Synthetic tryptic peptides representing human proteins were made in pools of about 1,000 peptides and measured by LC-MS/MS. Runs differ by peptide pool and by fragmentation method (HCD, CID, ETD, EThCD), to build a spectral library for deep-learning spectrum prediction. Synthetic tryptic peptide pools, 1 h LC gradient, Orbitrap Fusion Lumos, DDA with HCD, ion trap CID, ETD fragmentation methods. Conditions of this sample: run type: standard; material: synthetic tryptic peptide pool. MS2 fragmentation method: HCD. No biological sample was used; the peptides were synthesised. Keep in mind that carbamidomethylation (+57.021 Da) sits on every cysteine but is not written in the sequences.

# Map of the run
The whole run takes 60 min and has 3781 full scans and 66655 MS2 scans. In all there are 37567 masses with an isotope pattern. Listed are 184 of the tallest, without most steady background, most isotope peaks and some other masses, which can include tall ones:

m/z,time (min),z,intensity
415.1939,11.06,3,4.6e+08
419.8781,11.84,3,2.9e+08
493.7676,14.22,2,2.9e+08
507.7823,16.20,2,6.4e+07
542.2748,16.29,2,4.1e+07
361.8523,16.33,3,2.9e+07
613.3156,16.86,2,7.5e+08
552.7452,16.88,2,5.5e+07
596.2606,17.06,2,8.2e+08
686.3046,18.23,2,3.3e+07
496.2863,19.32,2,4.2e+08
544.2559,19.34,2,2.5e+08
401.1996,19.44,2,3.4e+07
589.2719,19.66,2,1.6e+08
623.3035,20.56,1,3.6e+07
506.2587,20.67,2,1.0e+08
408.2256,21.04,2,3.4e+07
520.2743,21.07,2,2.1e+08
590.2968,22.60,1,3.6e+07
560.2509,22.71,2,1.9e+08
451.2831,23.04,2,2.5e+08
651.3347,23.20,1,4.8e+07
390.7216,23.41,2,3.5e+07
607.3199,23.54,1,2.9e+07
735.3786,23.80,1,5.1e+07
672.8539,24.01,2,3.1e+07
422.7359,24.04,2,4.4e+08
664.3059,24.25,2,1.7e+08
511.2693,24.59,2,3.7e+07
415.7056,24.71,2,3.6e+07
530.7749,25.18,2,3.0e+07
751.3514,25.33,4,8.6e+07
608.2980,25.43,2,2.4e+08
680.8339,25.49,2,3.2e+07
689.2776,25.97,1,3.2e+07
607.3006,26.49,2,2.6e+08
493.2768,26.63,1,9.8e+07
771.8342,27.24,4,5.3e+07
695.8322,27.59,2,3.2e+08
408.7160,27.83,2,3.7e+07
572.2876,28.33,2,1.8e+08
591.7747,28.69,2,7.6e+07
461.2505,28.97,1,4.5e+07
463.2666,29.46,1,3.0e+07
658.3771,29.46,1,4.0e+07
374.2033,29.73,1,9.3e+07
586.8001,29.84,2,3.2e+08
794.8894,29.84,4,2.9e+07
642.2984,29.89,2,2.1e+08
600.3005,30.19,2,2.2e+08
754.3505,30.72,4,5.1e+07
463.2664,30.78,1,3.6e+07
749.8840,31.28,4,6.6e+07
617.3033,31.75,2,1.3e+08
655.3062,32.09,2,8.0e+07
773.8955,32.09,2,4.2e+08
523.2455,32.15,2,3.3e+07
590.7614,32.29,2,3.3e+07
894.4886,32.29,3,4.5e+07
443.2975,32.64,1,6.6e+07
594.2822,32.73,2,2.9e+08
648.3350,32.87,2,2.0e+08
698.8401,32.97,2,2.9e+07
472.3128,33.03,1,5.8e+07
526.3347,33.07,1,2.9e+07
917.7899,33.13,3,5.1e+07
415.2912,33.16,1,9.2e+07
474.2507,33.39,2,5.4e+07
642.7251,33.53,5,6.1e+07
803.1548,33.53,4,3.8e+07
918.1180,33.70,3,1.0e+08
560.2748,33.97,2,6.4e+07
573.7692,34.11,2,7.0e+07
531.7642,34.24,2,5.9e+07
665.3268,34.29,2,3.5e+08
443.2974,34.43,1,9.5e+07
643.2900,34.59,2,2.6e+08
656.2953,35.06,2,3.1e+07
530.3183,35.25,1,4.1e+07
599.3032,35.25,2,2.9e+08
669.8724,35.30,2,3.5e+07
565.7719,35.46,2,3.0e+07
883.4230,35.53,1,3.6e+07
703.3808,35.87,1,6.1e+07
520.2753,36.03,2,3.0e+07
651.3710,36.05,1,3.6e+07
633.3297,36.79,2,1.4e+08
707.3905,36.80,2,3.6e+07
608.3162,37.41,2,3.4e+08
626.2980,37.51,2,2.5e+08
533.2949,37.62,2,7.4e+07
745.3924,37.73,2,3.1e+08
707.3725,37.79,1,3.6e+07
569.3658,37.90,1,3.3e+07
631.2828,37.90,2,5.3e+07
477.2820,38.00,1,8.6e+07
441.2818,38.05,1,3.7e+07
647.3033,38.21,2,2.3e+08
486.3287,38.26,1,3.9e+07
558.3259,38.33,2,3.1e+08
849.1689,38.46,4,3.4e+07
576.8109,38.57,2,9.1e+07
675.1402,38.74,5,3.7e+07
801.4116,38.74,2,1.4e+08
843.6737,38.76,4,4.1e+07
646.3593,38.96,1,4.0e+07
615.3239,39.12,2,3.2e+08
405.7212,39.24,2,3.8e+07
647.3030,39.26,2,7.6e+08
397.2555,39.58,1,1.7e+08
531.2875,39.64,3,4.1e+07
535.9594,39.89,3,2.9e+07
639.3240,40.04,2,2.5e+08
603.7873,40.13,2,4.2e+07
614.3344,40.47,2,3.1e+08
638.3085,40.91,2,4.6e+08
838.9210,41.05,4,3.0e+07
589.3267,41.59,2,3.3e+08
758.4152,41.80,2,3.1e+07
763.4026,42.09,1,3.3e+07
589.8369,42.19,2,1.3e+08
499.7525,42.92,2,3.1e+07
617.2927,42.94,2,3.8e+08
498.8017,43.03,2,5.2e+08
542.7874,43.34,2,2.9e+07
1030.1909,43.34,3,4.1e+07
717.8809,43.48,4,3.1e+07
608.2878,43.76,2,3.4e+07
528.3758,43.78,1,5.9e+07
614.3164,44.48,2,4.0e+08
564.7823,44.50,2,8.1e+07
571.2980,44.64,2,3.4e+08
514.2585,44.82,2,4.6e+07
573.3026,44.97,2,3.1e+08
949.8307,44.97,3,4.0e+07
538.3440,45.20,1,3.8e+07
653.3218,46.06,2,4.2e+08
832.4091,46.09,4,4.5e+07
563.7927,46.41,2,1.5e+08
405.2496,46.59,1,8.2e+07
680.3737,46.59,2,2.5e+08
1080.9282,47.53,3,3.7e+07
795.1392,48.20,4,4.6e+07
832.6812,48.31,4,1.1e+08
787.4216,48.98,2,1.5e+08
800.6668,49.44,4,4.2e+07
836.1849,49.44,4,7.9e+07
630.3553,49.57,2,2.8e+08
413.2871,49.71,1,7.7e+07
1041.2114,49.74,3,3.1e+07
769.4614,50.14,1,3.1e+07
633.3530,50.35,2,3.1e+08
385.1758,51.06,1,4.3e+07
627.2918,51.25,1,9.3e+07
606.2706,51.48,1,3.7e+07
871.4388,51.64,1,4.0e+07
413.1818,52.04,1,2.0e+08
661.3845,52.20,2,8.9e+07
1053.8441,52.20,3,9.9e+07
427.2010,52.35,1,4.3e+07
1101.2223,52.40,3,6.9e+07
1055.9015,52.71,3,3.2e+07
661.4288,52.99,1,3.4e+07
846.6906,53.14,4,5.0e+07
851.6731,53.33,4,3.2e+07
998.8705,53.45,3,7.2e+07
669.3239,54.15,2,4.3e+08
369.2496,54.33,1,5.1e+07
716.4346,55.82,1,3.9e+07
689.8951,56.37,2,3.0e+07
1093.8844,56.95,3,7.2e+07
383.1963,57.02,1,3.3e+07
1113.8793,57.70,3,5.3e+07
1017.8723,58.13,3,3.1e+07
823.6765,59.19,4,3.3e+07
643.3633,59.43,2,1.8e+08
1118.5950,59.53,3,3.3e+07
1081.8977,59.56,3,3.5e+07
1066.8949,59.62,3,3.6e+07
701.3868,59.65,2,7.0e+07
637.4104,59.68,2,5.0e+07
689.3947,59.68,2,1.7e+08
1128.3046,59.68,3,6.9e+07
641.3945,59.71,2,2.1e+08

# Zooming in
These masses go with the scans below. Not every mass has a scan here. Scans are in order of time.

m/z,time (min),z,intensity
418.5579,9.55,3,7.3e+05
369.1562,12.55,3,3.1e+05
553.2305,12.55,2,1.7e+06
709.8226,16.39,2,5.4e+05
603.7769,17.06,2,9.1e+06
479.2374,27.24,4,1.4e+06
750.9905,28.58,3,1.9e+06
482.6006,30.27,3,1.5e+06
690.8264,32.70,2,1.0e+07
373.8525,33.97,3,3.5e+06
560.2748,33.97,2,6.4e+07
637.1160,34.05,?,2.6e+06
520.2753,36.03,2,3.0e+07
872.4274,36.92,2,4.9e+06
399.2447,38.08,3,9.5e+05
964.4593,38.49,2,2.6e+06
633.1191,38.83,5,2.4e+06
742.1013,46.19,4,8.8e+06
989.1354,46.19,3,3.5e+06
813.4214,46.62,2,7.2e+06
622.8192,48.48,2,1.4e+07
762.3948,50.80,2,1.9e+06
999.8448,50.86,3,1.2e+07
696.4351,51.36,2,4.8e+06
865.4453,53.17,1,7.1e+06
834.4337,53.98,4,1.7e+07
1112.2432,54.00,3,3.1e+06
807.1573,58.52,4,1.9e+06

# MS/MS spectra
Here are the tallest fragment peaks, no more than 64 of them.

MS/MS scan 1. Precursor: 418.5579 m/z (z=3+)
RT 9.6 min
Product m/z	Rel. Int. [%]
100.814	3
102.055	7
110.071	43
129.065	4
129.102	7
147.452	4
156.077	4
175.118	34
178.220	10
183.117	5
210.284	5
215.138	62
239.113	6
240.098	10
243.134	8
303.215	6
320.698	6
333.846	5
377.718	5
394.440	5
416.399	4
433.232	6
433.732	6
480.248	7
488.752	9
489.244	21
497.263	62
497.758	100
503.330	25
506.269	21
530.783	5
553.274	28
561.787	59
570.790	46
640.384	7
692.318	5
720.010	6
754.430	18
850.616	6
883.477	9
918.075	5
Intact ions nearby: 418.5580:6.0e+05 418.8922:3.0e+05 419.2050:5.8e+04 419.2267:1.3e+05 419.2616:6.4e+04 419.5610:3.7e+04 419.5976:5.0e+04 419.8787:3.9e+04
Peptide candidates: {"LEQENHSLKR": "firm, 99%"}
Fragment matches:
102.055 Imm-E
110.071 Imm-H
175.118 y1
215.138 a2
243.134 b2
303.215 y2
320.698 y5(2+)
377.718 y6(2+)
433.232 y7-18(2+)
433.732 y7-17(2+)
497.263 y8-18(2+)
497.758 y8-17(2+)
503.330 y4
506.269 y8(2+)
561.787 y9-18(2+)
570.790 y9(2+)
640.384 y5
754.430 y6
883.477 y7

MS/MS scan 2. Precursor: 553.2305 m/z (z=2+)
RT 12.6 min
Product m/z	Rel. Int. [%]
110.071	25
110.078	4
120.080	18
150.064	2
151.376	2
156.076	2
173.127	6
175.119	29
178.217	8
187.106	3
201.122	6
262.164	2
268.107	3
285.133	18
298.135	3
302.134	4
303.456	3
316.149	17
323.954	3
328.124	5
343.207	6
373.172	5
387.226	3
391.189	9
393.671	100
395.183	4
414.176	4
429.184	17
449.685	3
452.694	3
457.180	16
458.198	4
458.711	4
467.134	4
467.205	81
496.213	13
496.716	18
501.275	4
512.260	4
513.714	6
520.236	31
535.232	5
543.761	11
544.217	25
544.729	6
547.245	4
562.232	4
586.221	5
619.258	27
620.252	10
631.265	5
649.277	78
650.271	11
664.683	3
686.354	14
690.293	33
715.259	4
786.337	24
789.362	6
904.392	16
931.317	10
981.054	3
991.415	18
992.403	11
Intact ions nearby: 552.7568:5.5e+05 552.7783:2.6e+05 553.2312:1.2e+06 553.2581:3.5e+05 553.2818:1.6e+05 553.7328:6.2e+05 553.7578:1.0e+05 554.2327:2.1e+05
Peptide candidates: {"GDFHEETDR": "firm, 99%"}
Fragment matches:
110.071 Imm-H
120.080 Imm-F
175.119 y1
285.133 internal FH
391.189 y3
393.671 y6(2+)
414.176 internal FHE
429.184 a4
457.180 b4
458.198 y7-18(2+)
467.205 y7(2+)
520.236 y4
544.217 prec-18(2+)
586.221 b5
631.265 y5-18
649.277 y5
650.271 y5 iso1
715.259 b6
786.337 y6

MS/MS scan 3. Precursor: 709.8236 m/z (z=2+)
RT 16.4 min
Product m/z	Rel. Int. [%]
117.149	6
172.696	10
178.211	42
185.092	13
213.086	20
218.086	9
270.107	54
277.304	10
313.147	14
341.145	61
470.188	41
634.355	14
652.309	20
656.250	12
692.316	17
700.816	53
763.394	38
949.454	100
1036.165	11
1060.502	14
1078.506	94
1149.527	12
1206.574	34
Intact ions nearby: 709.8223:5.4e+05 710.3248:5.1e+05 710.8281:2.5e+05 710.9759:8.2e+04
Peptide candidates: {"DPGAEGEEGTTTVR": "firm, 99%"}
Fragment matches:
185.092 a2
213.086 b2
270.107 b3
313.147 a4
341.145 b4
470.188 b5
634.355 y6
652.309 y13(2+)
656.250 b7
700.816 prec-18(2+)
763.394 y7
949.454 y9
1060.502 y10-18
1078.506 y10
1149.527 y11
1206.574 y12

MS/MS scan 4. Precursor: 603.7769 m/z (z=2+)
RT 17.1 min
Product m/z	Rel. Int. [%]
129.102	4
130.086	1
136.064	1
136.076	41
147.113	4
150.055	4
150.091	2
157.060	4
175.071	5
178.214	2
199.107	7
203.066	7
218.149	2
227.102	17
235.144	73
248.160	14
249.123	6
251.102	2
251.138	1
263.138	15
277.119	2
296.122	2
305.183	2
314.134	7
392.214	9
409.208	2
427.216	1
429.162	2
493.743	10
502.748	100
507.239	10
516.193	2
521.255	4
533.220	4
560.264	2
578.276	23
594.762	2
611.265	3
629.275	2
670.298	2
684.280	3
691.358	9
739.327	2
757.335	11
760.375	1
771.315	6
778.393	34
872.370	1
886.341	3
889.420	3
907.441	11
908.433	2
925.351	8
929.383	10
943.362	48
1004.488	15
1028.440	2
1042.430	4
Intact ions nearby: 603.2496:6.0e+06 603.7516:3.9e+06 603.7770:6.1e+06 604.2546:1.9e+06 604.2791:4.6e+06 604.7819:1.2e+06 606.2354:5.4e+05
Peptide candidates: {"SDPESLGGTDTK": "firm, 99%"}
Fragment matches:
129.102 y1-18
130.086 y1-17
147.113 y1
175.071 a2
199.107 internal PE-28
203.066 b2
227.102 internal PE
248.160 y2
296.122 internal PES-18
314.134 internal PES
427.216 internal PESL
429.162 b4
493.743 y10-18(2+)
502.748 y10(2+)
516.193 b5
521.255 y5
560.264 y11(2+)
578.276 y6
611.265 b6-18
629.275 b6
691.358 y7
760.375 y8-18
778.393 y8
889.420 y9-18
907.441 y9
908.433 y9 iso1
1004.488 y10
1042.430 b11-18

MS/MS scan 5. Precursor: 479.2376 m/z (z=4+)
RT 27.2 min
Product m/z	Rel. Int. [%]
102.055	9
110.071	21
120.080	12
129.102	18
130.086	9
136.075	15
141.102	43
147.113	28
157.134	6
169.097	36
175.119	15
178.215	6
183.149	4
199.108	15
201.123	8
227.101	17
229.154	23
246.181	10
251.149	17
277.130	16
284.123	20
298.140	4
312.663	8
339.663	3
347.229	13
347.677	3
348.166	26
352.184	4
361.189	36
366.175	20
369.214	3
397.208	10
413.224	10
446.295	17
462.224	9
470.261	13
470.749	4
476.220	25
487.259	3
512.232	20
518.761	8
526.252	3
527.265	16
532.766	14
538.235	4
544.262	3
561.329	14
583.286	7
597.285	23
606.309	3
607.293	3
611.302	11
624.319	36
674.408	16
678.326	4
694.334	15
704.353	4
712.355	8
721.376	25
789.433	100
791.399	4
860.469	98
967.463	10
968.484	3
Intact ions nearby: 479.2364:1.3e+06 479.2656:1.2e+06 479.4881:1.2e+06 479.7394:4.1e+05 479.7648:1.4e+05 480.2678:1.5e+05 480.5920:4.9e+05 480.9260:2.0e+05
Peptide candidates: {"PEAGVSHLCLEPPNTHR": "firm, 99%"}
Fragment matches:
102.055 Imm-E
110.071 Imm-H
175.119 y1
199.108 a2
227.101 b2
298.140 b3
312.663 y5(2+)
339.663 b7(2+)
352.184 y6-18(2+)
361.189 y6(2+)
413.224 y3
476.220 b9(2+)
527.265 y4
532.766 b10(2+)
597.285 b11(2+)
607.293 y5-17
624.319 y5
678.326 b7
694.334 b13(2+)
704.353 y6-17
721.376 y6
791.399 b8

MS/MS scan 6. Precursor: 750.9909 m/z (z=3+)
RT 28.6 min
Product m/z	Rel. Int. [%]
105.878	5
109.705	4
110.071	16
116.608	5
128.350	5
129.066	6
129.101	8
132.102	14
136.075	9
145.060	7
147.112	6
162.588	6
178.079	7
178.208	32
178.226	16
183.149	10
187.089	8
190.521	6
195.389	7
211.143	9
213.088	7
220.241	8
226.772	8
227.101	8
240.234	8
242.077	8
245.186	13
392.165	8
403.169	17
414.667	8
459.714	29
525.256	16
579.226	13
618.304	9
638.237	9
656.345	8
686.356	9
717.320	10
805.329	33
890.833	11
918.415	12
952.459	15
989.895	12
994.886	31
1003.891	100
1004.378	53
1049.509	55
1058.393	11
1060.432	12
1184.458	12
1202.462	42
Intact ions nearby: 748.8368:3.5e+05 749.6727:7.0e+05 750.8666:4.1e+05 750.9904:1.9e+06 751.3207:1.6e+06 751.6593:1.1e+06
Peptide candidates: {"GSDTDSEHSAAGSPPCHSPELL": "good, 90%"}
Fragment matches:
110.071 Imm-H
129.066 internal AG
132.102 y1
145.060 b2
227.101 internal PE
242.077 b3-18
245.186 y2
525.256 y9(2+)
579.226 internal PPCHS
890.833 b18(2+)
952.459 y8
994.886 b20-18(2+)
1003.891 b20(2+)
1004.378 b20(2+) iso1
1049.509 y9
1058.393 b11
1060.432 b21(2+)
1184.458 b13-18
1202.462 b13

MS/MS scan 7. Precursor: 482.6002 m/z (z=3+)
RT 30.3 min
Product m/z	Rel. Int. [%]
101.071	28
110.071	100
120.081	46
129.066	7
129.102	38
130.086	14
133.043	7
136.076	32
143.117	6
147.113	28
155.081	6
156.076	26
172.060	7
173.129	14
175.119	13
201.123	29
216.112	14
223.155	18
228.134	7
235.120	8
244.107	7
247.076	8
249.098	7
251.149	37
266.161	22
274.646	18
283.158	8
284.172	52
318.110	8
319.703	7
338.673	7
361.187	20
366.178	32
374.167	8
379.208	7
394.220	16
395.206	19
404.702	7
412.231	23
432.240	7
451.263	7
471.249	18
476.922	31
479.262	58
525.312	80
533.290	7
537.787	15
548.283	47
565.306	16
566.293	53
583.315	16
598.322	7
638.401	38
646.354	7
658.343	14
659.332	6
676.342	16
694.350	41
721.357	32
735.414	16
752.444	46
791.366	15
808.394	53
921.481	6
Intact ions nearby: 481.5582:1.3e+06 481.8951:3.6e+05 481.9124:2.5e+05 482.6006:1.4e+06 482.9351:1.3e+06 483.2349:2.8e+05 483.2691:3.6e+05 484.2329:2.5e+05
Peptide candidates: {"HLDLSQNLLQHK": "firm, 99%"}
Fragment matches:
101.071 Imm-Q
110.071 Imm-H
129.102 y1-18
130.086 y1-17
147.113 y1
173.129 internal LS-28
201.123 internal LS
223.155 a2
228.134 internal NL
251.149 b2
266.161 y2-18
274.646 b5-18(2+)
284.172 y2
319.703 y5(2+)
338.673 b6-18(2+)
366.178 b3
379.208 internal LQH
394.220 y3-18
395.206 y3-17
404.702 b7(2+)
412.231 y3
432.240 y7-17(2+)
451.263 a4
476.922 prec-17(3+)
479.262 b4
525.312 y4
548.283 b5-18
566.293 b5
598.322 y10(2+)
638.401 y5
646.354 y11-17(2+)
676.342 b6-18
694.350 b6
735.414 y6-17
752.444 y6
791.366 b7-17
808.394 b7
921.481 b8

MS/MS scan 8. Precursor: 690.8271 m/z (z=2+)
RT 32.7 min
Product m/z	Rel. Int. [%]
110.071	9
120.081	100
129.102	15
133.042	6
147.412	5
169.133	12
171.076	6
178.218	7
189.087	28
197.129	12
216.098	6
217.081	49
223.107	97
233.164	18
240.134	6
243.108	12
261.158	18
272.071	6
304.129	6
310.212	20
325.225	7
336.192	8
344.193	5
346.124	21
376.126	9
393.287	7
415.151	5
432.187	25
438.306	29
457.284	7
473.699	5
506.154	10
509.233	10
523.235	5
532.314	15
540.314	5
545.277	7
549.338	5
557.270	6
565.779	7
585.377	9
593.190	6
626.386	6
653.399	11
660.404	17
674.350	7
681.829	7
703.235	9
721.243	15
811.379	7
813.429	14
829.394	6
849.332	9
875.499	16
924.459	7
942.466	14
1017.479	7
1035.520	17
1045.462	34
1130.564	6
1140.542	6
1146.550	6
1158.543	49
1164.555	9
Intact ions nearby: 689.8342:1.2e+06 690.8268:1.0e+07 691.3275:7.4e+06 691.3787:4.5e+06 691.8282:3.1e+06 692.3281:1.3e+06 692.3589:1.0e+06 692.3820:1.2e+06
Peptide candidates: {"SEECSQKPVLFG": "firm, 99%"}
Fragment matches:
120.081 Imm-F
133.042 Imm-C(cam)
169.133 internal PV-28
189.087 a2
197.129 internal PV
216.098 internal SQ
217.081 b2
223.107 y2
233.164 internal LF-28
261.158 internal LF
310.212 internal PVL
325.225 internal KPV
336.192 y3
344.193 internal SQK
346.124 b3
376.126 internal CSQ
438.306 internal KPVL
457.284 internal PVLF
473.699 b8(2+)
506.154 b4
523.235 b9(2+)
532.314 y5
593.190 b5
660.404 y6
681.829 prec-18(2+)
703.235 b6-18
721.243 b6
849.332 b7
875.499 y8
1035.520 y9
1045.462 b9
1140.542 b10-18
1146.550 y10-18
1158.543 b10
1164.555 y10

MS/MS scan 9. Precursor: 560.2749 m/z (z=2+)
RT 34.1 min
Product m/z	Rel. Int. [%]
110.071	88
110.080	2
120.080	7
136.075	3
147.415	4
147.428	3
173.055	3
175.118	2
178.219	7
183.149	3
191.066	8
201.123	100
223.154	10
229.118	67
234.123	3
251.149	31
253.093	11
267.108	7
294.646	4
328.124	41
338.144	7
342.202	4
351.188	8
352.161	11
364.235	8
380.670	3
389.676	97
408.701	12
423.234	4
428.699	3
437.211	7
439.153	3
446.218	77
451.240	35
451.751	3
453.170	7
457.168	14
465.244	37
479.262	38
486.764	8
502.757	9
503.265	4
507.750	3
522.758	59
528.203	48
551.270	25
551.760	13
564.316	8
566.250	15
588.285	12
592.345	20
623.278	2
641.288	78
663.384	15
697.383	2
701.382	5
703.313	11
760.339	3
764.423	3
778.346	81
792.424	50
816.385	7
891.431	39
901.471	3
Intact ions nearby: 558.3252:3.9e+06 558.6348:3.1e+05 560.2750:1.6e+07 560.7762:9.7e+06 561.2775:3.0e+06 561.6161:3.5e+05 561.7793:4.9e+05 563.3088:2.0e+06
Peptide candidates: {"DILHLAEHDG": "firm, 99%"}
Fragment matches:
110.071 Imm-H
173.055 y2-18
191.066 y2
201.123 a2
223.154 internal LH-28
229.118 b2
251.149 internal LH
253.093 internal HD
267.108 internal EH
328.124 y3
338.144 internal AEH
342.202 b3
364.235 internal ILH
380.670 y7-18(2+)
389.676 y7(2+)
437.211 y8-18(2+)
439.153 y4-18
446.218 y8(2+)
453.170 internal AEHD
457.168 y4
465.244 b8(2+)
479.262 b4
502.757 y9(2+)
503.265 y9(2+) iso1
522.758 b9(2+)
528.203 y5
551.270 prec-18(2+)
551.760 prec-17(2+)
592.345 b5
623.278 y6-18
641.288 y6
663.384 b6
760.339 y7-18
764.423 a7
778.346 y7
792.424 b7
891.431 y8

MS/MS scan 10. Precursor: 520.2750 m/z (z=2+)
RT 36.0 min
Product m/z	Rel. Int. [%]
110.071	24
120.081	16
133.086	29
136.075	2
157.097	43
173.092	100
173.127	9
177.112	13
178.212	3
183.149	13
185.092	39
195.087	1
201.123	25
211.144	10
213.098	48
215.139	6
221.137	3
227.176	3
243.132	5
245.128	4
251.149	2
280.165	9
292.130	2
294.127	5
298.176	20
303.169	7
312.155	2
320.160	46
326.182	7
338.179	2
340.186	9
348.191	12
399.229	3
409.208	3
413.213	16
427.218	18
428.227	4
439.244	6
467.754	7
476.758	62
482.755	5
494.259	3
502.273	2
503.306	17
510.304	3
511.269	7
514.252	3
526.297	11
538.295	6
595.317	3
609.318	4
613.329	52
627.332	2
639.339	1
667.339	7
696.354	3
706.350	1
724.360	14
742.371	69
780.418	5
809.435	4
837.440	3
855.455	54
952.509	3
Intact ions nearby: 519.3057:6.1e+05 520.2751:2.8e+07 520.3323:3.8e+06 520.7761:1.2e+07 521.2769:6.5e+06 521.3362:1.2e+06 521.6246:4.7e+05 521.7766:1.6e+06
Peptide candidates: {"SPLESLSLHG": "firm, 99%"}
Fragment matches:
110.071 Imm-H
157.097 a2
173.127 internal SL-28
183.149 internal PL-28
185.092 b2
195.087 y2-18
201.123 internal SL
211.144 internal PL
213.098 y2
215.139 internal LE-28
243.132 internal LE
251.149 internal LH
280.165 b3-18
298.176 b3
326.182 y3
338.179 internal SLH
340.186 internal PLE
399.229 a4
409.208 b4-18
413.213 y4
427.218 b4
428.227 y8(2+)
467.754 y9-18(2+)
476.758 y9(2+)
482.755 b9(2+)
511.269 prec-18(2+)
514.252 b5
526.297 y5
595.317 y6-18
609.318 b6-18
613.329 y6
627.332 b6
696.354 b7-18
724.360 y7-18
742.371 y7
809.435 b8-18
837.440 y8-18
855.455 y8
952.509 y9

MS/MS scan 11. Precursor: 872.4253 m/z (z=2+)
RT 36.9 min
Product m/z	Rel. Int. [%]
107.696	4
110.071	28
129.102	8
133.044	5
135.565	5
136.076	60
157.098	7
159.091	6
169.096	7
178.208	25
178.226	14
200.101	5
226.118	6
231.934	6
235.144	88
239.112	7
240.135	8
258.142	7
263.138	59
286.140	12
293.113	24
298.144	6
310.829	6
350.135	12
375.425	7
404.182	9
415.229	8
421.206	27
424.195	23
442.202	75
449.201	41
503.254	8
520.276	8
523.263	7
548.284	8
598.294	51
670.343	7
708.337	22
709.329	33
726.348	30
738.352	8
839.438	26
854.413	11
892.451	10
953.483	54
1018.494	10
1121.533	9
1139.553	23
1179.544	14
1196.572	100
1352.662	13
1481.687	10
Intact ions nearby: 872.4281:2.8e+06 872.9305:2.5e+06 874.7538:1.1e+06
Peptide candidates: {"VYEGVGWNIQGVHTQG": "firm, 99%"}
Fragment matches:
110.071 Imm-H
129.102 internal GV-28
136.076 Imm-Y
157.098 internal GV
159.091 Imm-W
235.144 a2
239.112 internal HT
263.138 b2
286.140 internal EGV
293.113 internal YE
350.135 internal YEG
421.206 a4
424.195 y4-18
442.202 y4
449.201 b4
523.263 y5-18
598.294 y6
708.337 y7-18
709.329 y7-17
726.348 y7
839.438 y8
953.483 y9
1018.494 b9
1121.533 y10-18
1139.553 y10
1179.544 y11-17
1196.572 y11
1352.662 y13

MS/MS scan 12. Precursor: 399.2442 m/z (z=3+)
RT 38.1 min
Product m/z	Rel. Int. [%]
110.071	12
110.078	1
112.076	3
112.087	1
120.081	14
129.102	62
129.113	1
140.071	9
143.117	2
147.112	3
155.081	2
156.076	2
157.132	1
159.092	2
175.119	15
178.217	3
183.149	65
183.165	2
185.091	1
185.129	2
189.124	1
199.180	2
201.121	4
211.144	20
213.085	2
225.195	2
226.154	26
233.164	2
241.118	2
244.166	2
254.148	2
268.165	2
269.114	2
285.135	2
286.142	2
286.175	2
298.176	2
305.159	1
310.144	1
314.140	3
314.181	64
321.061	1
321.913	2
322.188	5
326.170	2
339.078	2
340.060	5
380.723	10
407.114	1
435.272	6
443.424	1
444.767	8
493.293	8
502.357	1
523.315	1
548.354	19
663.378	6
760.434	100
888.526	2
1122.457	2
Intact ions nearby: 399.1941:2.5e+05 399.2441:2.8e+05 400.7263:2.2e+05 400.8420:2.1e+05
Peptide candidates: {"PIPKPDLIFR": "firm, 99%"}
Fragment matches:
112.087 Imm-R-17
120.081 Imm-F
129.113 Imm-R
175.119 y1
183.149 a2
185.091 internal PD-28
211.144 b2
213.085 internal PD
226.154 internal PK
305.159 y2-17
322.188 y2
326.170 internal PDL
380.723 y6(2+)
435.272 y3
444.767 y7(2+)
493.293 y8(2+)
548.354 y4
663.378 y5
760.434 y6
888.526 y7

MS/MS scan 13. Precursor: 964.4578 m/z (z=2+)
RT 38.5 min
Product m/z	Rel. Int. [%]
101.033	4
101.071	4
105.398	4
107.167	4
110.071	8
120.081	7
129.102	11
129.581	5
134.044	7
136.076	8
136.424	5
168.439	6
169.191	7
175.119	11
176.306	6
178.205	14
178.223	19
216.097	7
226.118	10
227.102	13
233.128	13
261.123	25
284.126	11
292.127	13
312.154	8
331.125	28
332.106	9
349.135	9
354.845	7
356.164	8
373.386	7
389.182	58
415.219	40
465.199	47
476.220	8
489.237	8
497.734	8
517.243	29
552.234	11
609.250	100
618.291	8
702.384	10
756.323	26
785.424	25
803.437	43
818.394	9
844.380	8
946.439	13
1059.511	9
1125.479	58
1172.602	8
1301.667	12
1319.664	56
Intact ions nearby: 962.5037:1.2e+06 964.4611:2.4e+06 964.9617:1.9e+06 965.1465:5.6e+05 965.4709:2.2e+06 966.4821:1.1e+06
Peptide candidates: {"LKESLMTPGSGAFPYQSD": "good, 90%"}
Fragment matches:
101.071 Imm-Q
120.081 Imm-F
134.044 y1
136.076 Imm-Y
216.097 internal QS
233.128 internal PY-28
261.123 internal PY
292.127 internal YQ
331.125 y3-18
332.106 y3-17
349.135 y3
389.182 internal PYQ
476.220 internal PYQS
517.243 internal PGSGAF
609.250 y5
702.384 b6
756.323 y6
785.424 b7-18
803.437 b7
1125.479 y11
1172.602 b12
1301.667 b13-18
1319.664 b13

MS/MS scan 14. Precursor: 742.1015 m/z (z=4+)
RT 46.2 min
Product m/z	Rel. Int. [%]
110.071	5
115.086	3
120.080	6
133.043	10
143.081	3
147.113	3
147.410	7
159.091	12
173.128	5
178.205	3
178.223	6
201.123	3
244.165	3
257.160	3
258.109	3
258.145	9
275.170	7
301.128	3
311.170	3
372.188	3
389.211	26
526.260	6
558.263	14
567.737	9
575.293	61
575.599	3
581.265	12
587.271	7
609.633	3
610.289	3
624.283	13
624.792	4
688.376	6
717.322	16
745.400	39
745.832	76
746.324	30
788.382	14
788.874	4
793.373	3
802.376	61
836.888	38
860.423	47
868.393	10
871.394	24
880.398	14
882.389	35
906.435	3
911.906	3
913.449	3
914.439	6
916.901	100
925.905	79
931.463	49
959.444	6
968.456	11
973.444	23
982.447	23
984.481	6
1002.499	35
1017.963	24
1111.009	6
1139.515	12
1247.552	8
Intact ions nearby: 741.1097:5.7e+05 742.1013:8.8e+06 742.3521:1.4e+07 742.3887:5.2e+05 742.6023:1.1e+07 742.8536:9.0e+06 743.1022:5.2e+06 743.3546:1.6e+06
Peptide candidates: {"GGSQEHGLCAHLWGLCSLAADGIWNQK": "firm, 99%"}
Fragment matches:
110.071 Imm-H
115.086 internal AA-28
133.043 Imm-C(cam)
143.081 internal AA
147.113 y1
159.091 Imm-W
173.128 internal SL-28
201.123 internal SL
257.160 y2-18
258.109 internal QE
258.145 y2-17
275.170 y2
301.128 internal WN
372.188 y3-17
389.211 y3
558.263 y4-17
567.737 b11(2+)
575.293 y4
624.283 b12(2+)
624.792 b12(2+) iso1
688.376 y5
717.322 b13(2+)
745.400 y6
745.832 b14(2+)
746.324 b14(2+) iso1
793.373 b15-18(2+)
802.376 b15(2+)
860.423 y7
882.389 b16(2+)
913.449 y8-18
914.439 y8-17
916.901 b17-18(2+)
925.905 b17(2+)
931.463 y8
973.444 b18-18(2+)
982.447 b18(2+)
984.481 y9-18
1002.499 y9
1017.963 b19(2+)
1111.009 b21(2+)
1139.515 b22(2+)
1247.552 b12

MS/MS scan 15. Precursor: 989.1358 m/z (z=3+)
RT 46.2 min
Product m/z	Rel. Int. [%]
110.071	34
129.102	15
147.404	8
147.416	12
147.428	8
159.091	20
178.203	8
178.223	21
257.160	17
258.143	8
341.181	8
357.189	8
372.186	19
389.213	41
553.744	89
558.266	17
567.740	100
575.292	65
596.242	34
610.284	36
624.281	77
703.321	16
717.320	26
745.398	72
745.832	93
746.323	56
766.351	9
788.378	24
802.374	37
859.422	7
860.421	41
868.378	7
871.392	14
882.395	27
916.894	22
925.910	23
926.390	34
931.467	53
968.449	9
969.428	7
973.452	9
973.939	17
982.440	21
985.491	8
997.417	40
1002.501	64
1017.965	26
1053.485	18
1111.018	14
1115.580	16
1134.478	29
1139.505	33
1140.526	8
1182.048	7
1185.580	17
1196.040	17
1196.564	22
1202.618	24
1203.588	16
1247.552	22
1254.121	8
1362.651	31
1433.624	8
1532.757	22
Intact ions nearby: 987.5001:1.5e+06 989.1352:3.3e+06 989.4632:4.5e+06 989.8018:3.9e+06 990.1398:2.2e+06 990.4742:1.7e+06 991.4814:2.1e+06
The same neutral mass as scan 14, at another charge and at about the same time. The peaks in common include scan 14's b21(2+), b22(2+), y3, y4, y6, y7, y8 and y9.
Peptide candidates: {"GGSQEHGLCAHLWGLCSLAADGIWNQK": "firm, 99%"}
Fragment matches:
110.071 Imm-H
129.102 y1-18
159.091 Imm-W
257.160 y2-18
258.143 y2-17
357.189 internal LWG
372.186 y3-17
389.213 y3
558.266 y4-17
567.740 b11(2+)
575.292 y4
596.242 b6
624.281 b12(2+)
717.320 b13(2+)
745.398 y6
745.832 b14(2+)
746.323 b14(2+) iso1
766.351 b8
802.374 b15(2+)
860.421 y7
882.395 b16(2+)
916.894 b17-18(2+)
925.910 b17(2+)
926.390 b9
931.467 y8
969.428 a10
973.452 b18-18(2+)
973.939 b18-17(2+)
982.440 b18(2+)
985.491 y9-17
997.417 b10
1002.501 y9
1017.965 b19(2+)
1053.485 b20(2+)
1111.018 b21(2+)
1115.580 y10
1134.478 b11
1139.505 b22(2+)
1185.580 y21(2+)
1196.040 b23(2+)
1202.618 y11
1247.552 b12
1254.121 y22(2+)
1362.651 y12
1433.624 b13
1532.757 y14

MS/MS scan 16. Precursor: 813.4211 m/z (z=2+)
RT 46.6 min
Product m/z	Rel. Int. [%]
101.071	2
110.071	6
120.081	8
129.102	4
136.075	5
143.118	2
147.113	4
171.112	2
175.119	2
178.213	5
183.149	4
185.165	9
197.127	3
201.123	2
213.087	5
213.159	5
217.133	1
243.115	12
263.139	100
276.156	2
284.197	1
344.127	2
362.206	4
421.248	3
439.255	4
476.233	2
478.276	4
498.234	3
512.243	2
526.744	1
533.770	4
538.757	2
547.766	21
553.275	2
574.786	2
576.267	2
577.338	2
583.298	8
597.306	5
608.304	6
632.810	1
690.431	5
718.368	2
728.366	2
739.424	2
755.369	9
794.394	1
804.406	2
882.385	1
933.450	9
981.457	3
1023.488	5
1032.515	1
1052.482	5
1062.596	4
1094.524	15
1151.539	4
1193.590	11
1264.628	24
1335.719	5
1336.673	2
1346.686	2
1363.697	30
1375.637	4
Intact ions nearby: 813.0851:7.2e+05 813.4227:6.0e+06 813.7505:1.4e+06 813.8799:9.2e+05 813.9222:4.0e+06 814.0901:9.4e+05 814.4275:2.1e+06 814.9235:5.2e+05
Peptide candidates: {"VIEEHFGPNAVAVPF": "firm, 99%"}
Fragment matches:
110.071 Imm-H
120.081 Imm-F
143.118 internal AV-28
171.112 internal AV
185.165 a2
197.127 internal VP
213.159 b2
263.139 y2
362.206 y3
512.243 b9(2+)
538.757 b10-18(2+)
547.766 b10(2+)
597.306 b11(2+)
608.304 b5
755.369 b6
804.406 prec-18(2+)
1023.488 b9
1094.524 b10
1193.590 b11
1264.628 b12
1335.719 a13
1363.697 b13

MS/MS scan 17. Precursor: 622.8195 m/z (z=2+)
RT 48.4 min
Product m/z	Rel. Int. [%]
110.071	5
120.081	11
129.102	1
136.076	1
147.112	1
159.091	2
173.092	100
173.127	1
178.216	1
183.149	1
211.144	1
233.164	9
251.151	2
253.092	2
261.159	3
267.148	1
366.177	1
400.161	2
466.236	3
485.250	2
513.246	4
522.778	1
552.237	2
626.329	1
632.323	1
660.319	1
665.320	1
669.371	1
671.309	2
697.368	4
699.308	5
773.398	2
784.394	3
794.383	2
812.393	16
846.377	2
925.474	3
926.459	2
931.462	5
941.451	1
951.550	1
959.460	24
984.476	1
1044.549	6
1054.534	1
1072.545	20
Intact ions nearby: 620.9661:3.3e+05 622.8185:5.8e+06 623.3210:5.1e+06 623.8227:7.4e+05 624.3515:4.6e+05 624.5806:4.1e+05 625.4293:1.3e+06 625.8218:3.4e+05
Peptide candidates: {"FLGELHDFIPG": "firm, 99%"}
Fragment matches:
110.071 Imm-H
120.081 Imm-F
173.092 y2
183.149 internal IP-28
211.144 internal IP
233.164 a2
251.151 internal LH
253.092 internal HD
261.159 b2
366.177 internal LHD
400.161 internal HDF
513.246 internal LHDF
669.371 a6
697.368 b6
784.394 a7
794.383 b7-18
812.393 b7
931.462 a8
941.451 b8-18
959.460 b8
984.476 y9
1044.549 a9
1054.534 b9-18
1072.545 b9

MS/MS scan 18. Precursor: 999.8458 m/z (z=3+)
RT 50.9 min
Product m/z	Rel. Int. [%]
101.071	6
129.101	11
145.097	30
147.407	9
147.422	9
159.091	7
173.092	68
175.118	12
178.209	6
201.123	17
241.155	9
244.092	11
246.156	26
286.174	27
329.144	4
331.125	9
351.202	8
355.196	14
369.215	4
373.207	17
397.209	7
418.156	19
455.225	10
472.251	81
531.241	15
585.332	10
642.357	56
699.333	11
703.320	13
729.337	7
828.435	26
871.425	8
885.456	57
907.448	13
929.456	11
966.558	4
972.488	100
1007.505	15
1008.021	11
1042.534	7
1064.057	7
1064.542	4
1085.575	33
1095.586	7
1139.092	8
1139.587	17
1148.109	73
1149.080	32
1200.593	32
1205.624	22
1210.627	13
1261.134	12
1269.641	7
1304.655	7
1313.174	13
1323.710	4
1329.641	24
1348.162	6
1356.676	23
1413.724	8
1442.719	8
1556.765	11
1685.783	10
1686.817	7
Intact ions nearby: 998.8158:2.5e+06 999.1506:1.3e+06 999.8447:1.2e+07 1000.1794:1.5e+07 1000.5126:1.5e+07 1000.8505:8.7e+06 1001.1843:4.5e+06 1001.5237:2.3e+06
Peptide candidates: {"TALSSQDPALSLKENLEDISGWGLPEAR": "firm, 99%"}
Fragment matches:
101.071 Imm-Q
145.097 a2
159.091 Imm-W
173.092 b2
175.118 y1
201.123 internal LS
244.092 internal QD
246.156 y2
286.174 b3
331.125 internal SQD
355.196 b4-18
369.215 internal PALS
373.207 b4
397.209 internal DPAL
418.156 internal SSQD
455.225 y4-17
472.251 y4
585.332 y5
642.357 y6
703.320 b7
828.435 y7
871.425 b9
885.456 y8
907.448 y16(2+)
972.488 y9
1007.505 y18(2+)
1008.021 y18(2+) iso1
1064.057 y19(2+)
1064.542 y19(2+) iso1
1085.575 y10
1139.092 y21-18(2+)
1139.587 y21-17(2+)
1148.109 y21(2+)
1200.593 y11
1205.624 y22(2+)
1261.134 y23-17(2+)
1269.641 y23(2+)
1304.655 y24-17(2+)
1313.174 y24(2+)
1329.641 y12
1348.162 y25-17(2+)
1356.676 y25(2+)
1442.719 y13
1556.765 y14

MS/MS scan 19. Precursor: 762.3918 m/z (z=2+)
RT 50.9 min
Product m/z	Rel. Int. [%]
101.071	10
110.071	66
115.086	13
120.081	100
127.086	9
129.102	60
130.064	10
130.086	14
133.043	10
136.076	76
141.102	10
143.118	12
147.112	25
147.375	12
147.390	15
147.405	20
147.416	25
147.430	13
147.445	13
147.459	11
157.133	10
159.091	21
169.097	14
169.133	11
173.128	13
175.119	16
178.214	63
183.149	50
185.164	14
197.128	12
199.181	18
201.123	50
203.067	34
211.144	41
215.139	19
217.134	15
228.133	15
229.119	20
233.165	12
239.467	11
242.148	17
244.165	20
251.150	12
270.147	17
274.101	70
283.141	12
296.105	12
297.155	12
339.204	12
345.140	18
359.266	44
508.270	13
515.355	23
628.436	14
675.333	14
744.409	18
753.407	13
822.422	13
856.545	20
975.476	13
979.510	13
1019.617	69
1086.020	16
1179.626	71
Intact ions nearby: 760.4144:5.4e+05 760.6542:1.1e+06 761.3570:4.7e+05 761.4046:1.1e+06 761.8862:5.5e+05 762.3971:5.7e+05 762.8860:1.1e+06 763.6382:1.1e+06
Peptide candidates: {"SDAACYDLLGVLVK": "firm, 99%"}
Fragment matches:
129.102 y1-18
130.086 y1-17
133.043 Imm-C(cam)
136.076 Imm-Y
147.112 y1
203.067 b2
274.101 b3
345.140 b4
359.266 y3
515.355 y5
628.436 y6
856.545 y8
1019.617 y9
1179.626 y10

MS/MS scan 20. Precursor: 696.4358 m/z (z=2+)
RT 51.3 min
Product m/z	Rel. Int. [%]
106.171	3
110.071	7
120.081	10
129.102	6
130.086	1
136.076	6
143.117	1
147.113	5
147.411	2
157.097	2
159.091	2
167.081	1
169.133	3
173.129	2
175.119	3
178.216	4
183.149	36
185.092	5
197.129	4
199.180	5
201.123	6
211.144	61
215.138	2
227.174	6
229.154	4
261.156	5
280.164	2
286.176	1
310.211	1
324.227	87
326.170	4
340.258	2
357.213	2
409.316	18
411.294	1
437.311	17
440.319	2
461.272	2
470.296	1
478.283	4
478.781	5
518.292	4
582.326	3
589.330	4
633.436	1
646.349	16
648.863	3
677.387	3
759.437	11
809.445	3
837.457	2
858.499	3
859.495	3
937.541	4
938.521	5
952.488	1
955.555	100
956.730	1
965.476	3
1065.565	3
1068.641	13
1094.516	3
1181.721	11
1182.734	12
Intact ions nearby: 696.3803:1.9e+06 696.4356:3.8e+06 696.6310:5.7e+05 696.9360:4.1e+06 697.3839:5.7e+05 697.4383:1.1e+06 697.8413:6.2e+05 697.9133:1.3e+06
Peptide candidates: {"PLLLPVLGAGSLNK": "firm, 99%"}
Fragment matches:
129.102 y1-18
130.086 y1-17
147.113 y1
169.133 internal PV-28
173.129 internal SL-28
183.149 a2
197.129 internal PV
199.180 internal LL-28
201.123 internal SL
211.144 b2
227.174 internal LL
261.156 y2
310.211 internal LPV
324.227 b3
340.258 internal LLL
357.213 y3-17
409.316 a4
437.311 b4
461.272 y4
478.283 y10(2+)
478.781 y10(2+) iso1
518.292 y5
589.330 y6
633.436 b6
646.349 y7
759.437 y8
858.499 y9
859.495 y9 iso1
937.541 y10-18
938.521 y10-17
955.555 y10
1068.641 y11
1181.721 y12
1182.734 y12 iso1

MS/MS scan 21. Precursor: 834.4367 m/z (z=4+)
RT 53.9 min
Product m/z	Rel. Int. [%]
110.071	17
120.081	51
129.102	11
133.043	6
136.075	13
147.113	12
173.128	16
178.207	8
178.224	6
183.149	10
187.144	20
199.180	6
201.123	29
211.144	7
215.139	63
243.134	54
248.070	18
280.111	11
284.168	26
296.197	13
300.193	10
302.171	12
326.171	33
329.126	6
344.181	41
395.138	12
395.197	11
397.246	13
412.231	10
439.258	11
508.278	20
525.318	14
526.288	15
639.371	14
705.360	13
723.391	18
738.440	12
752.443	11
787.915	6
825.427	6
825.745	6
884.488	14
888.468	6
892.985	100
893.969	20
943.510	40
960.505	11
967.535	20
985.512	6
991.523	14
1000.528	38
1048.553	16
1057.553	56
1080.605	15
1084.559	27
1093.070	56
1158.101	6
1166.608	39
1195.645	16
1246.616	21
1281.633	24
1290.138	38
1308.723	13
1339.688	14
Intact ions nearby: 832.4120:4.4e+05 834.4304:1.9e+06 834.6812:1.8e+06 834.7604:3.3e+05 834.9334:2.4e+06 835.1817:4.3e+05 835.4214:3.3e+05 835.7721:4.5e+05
Relative to scan 7, this peptide measures about 1888.94 Da heavier. Recurring here: scan 7's y1, y2, y3, y4 and y6.
Peptide candidates: {"LETLSLVSCFANNTPLEHLDLSQNLLQHK": "firm, 99%"}
Fragment matches:
110.071 Imm-H
120.081 Imm-F
129.102 y1-18
133.043 Imm-C(cam)
147.113 y1
173.128 internal LS-28
183.149 internal PL-28
201.123 internal LS
211.144 internal PL
215.139 a2
243.134 b2
248.070 internal SC
284.168 y2
300.193 internal SLV
302.171 internal TLS
326.171 b3-18
344.181 b3
395.138 internal SCF
395.197 y3-17
412.231 y3
439.258 b4-18
525.318 y4
526.288 b5-18
639.371 b6-18
705.360 y18(3+)
723.391 y12(2+)
738.440 b7-18
752.443 y6
787.915 y13(2+)
892.985 y15(2+)
943.510 y16(2+)
967.535 y8
985.512 b9-18
991.523 y17-18(2+)
1000.528 y17(2+)
1048.553 y18-18(2+)
1057.553 y18(2+)
1080.605 y9
1084.559 y19-17(2+)
1093.070 y19(2+)
1158.101 y20-17(2+)
1166.608 y20(2+)
1195.645 y10
1246.616 y21(2+)
1281.633 y22-17(2+)
1290.138 y22(2+)
1308.723 y11
1339.688 y23(2+)

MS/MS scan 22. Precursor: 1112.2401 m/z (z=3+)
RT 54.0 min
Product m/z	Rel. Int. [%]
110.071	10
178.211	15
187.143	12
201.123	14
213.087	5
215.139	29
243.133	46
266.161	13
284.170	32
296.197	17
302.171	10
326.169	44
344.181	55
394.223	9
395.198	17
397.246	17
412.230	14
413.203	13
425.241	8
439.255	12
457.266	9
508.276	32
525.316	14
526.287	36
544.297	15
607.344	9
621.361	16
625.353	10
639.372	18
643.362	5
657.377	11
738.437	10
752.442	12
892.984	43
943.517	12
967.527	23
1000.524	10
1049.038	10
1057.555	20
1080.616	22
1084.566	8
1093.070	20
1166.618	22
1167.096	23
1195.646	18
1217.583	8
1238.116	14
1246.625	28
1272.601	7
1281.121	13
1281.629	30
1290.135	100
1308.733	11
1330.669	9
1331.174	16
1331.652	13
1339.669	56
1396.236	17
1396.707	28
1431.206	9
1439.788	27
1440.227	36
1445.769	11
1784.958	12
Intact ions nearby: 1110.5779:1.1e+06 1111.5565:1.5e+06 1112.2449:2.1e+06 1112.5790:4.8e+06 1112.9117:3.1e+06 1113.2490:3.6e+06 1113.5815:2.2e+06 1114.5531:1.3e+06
Same neutral mass as scan 21, at another charge and at about the same time. Shared peaks include that scan's y16(2+), y17(2+), y18(2+), y19(2+), y20(2+), y21(2+), y22(2+) and y23(2+).
Peptide candidates: {"LETLSLVSCFANNTPLEHLDLSQNLLQHK": "firm, 99%"}
Fragment matches:
110.071 Imm-H
201.123 internal LS
215.139 a2
243.133 b2
266.161 y2-18
284.170 y2
302.171 internal TLS
326.169 b3-18
344.181 b3
394.223 y3-18
395.198 y3-17
412.230 y3
439.255 b4-18
457.266 b4
508.276 y4-17
525.316 y4
526.287 b5-18
544.297 b5
621.361 y5-17
639.372 b6-18
657.377 b6
738.437 b7-18
752.442 y6
892.984 y15(2+)
943.517 y16(2+)
967.527 y8
1000.524 y17(2+)
1049.038 y18-17(2+)
1057.555 y18(2+)
1080.616 y9
1084.566 y19-17(2+)
1093.070 y19(2+)
1166.618 y20(2+)
1195.646 y10
1238.116 y21-17(2+)
1246.625 y21(2+)
1281.121 y22-18(2+)
1281.629 y22-17(2+)
1290.135 y22(2+)
1308.733 y11
1330.669 y23-18(2+)
1331.174 y23-17(2+)
1339.669 y23(2+)
1396.236 y24(2+)
1396.707 b25-18(2+)
1431.206 y25-17(2+)
1445.769 y12
1784.958 y15

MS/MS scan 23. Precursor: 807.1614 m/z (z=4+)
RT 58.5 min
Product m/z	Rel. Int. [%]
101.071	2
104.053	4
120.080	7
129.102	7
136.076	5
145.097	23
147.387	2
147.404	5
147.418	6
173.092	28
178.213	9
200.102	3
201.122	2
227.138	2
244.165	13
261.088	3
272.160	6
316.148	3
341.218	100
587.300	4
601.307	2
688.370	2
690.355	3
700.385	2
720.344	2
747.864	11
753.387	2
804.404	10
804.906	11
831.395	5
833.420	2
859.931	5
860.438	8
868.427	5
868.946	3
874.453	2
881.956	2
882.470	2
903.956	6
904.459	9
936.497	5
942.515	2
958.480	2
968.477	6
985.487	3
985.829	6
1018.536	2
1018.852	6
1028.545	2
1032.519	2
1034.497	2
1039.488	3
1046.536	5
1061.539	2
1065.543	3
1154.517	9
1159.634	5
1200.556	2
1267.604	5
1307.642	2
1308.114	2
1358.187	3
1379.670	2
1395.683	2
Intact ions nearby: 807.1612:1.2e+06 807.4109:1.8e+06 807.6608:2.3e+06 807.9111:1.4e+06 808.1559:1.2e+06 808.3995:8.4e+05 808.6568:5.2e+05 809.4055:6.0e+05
Peptide candidates: {"TAVSDILKMSLMEAQIDTNVEHMIVDPPK": "firm, 99%"}
Fragment matches:
101.071 Imm-Q
104.053 Imm-M
129.102 y1-18
145.097 a2
173.092 b2
200.102 internal AQ
201.122 internal SL
227.138 y2-17
244.165 y2
261.088 internal ME
272.160 b3
316.148 internal SDI
341.218 y3
587.300 b6
690.355 y12(2+)
700.385 b7
747.864 y13(2+)
804.404 y14(2+)
804.906 y14(2+) iso1
859.931 y15-17(2+)
860.438 y15-17(2+) iso1
868.427 y15(2+)
903.956 y16(2+)
904.459 y16(2+) iso1
936.497 y8
968.477 y17(2+)
985.487 y26(3+)
985.829 y26(3+) iso1
1028.545 b10-18
1046.536 b10
1065.543 y9
1159.634 b11

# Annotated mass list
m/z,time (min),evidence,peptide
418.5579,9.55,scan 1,LEQENHSLKR
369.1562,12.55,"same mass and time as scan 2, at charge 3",GDFHEETDR
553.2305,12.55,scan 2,GDFHEETDR
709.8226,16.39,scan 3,DPGAEGEEGTTTVR
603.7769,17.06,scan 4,SDPESLGGTDTK
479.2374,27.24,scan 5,PEAGVSHLCLEPPNTHR
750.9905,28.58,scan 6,GSDTDSEHSAAGSPPCHSPELL
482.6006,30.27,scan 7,HLDLSQNLLQHK
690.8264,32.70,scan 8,SEECSQKPVLFG
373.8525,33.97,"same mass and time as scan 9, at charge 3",DILHLAEHDG
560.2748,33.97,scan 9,DILHLAEHDG
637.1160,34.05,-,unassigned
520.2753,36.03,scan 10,SPLESLSLHG
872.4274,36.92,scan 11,VYEGVGWNIQGVHTQG
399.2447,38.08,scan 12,PIPKPDLIFR
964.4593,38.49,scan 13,LKESLMTPGSGAFPYQSD
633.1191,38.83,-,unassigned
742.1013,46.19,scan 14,GGSQEHGLCAHLWGLCSLAADGIWNQK
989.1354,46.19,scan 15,GGSQEHGLCAHLWGLCSLAADGIWNQK
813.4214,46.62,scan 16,VIEEHFGPNAVAVPF
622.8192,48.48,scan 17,FLGELHDFIPG
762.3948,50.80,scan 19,SDAACYDLLGVLVK
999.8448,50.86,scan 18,TALSSQDPALSLKENLEDISGWGLPEAR
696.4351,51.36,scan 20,PLLLPVLGAGSLNK
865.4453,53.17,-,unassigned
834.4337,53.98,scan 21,LETLSLVSCFANNTPLEHLDLSQNLLQHK
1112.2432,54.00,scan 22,LETLSLVSCFANNTPLEHLDLSQNLLQHK
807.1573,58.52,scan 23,TAVSDILKMSLMEAQIDTNVEHMIVDPPK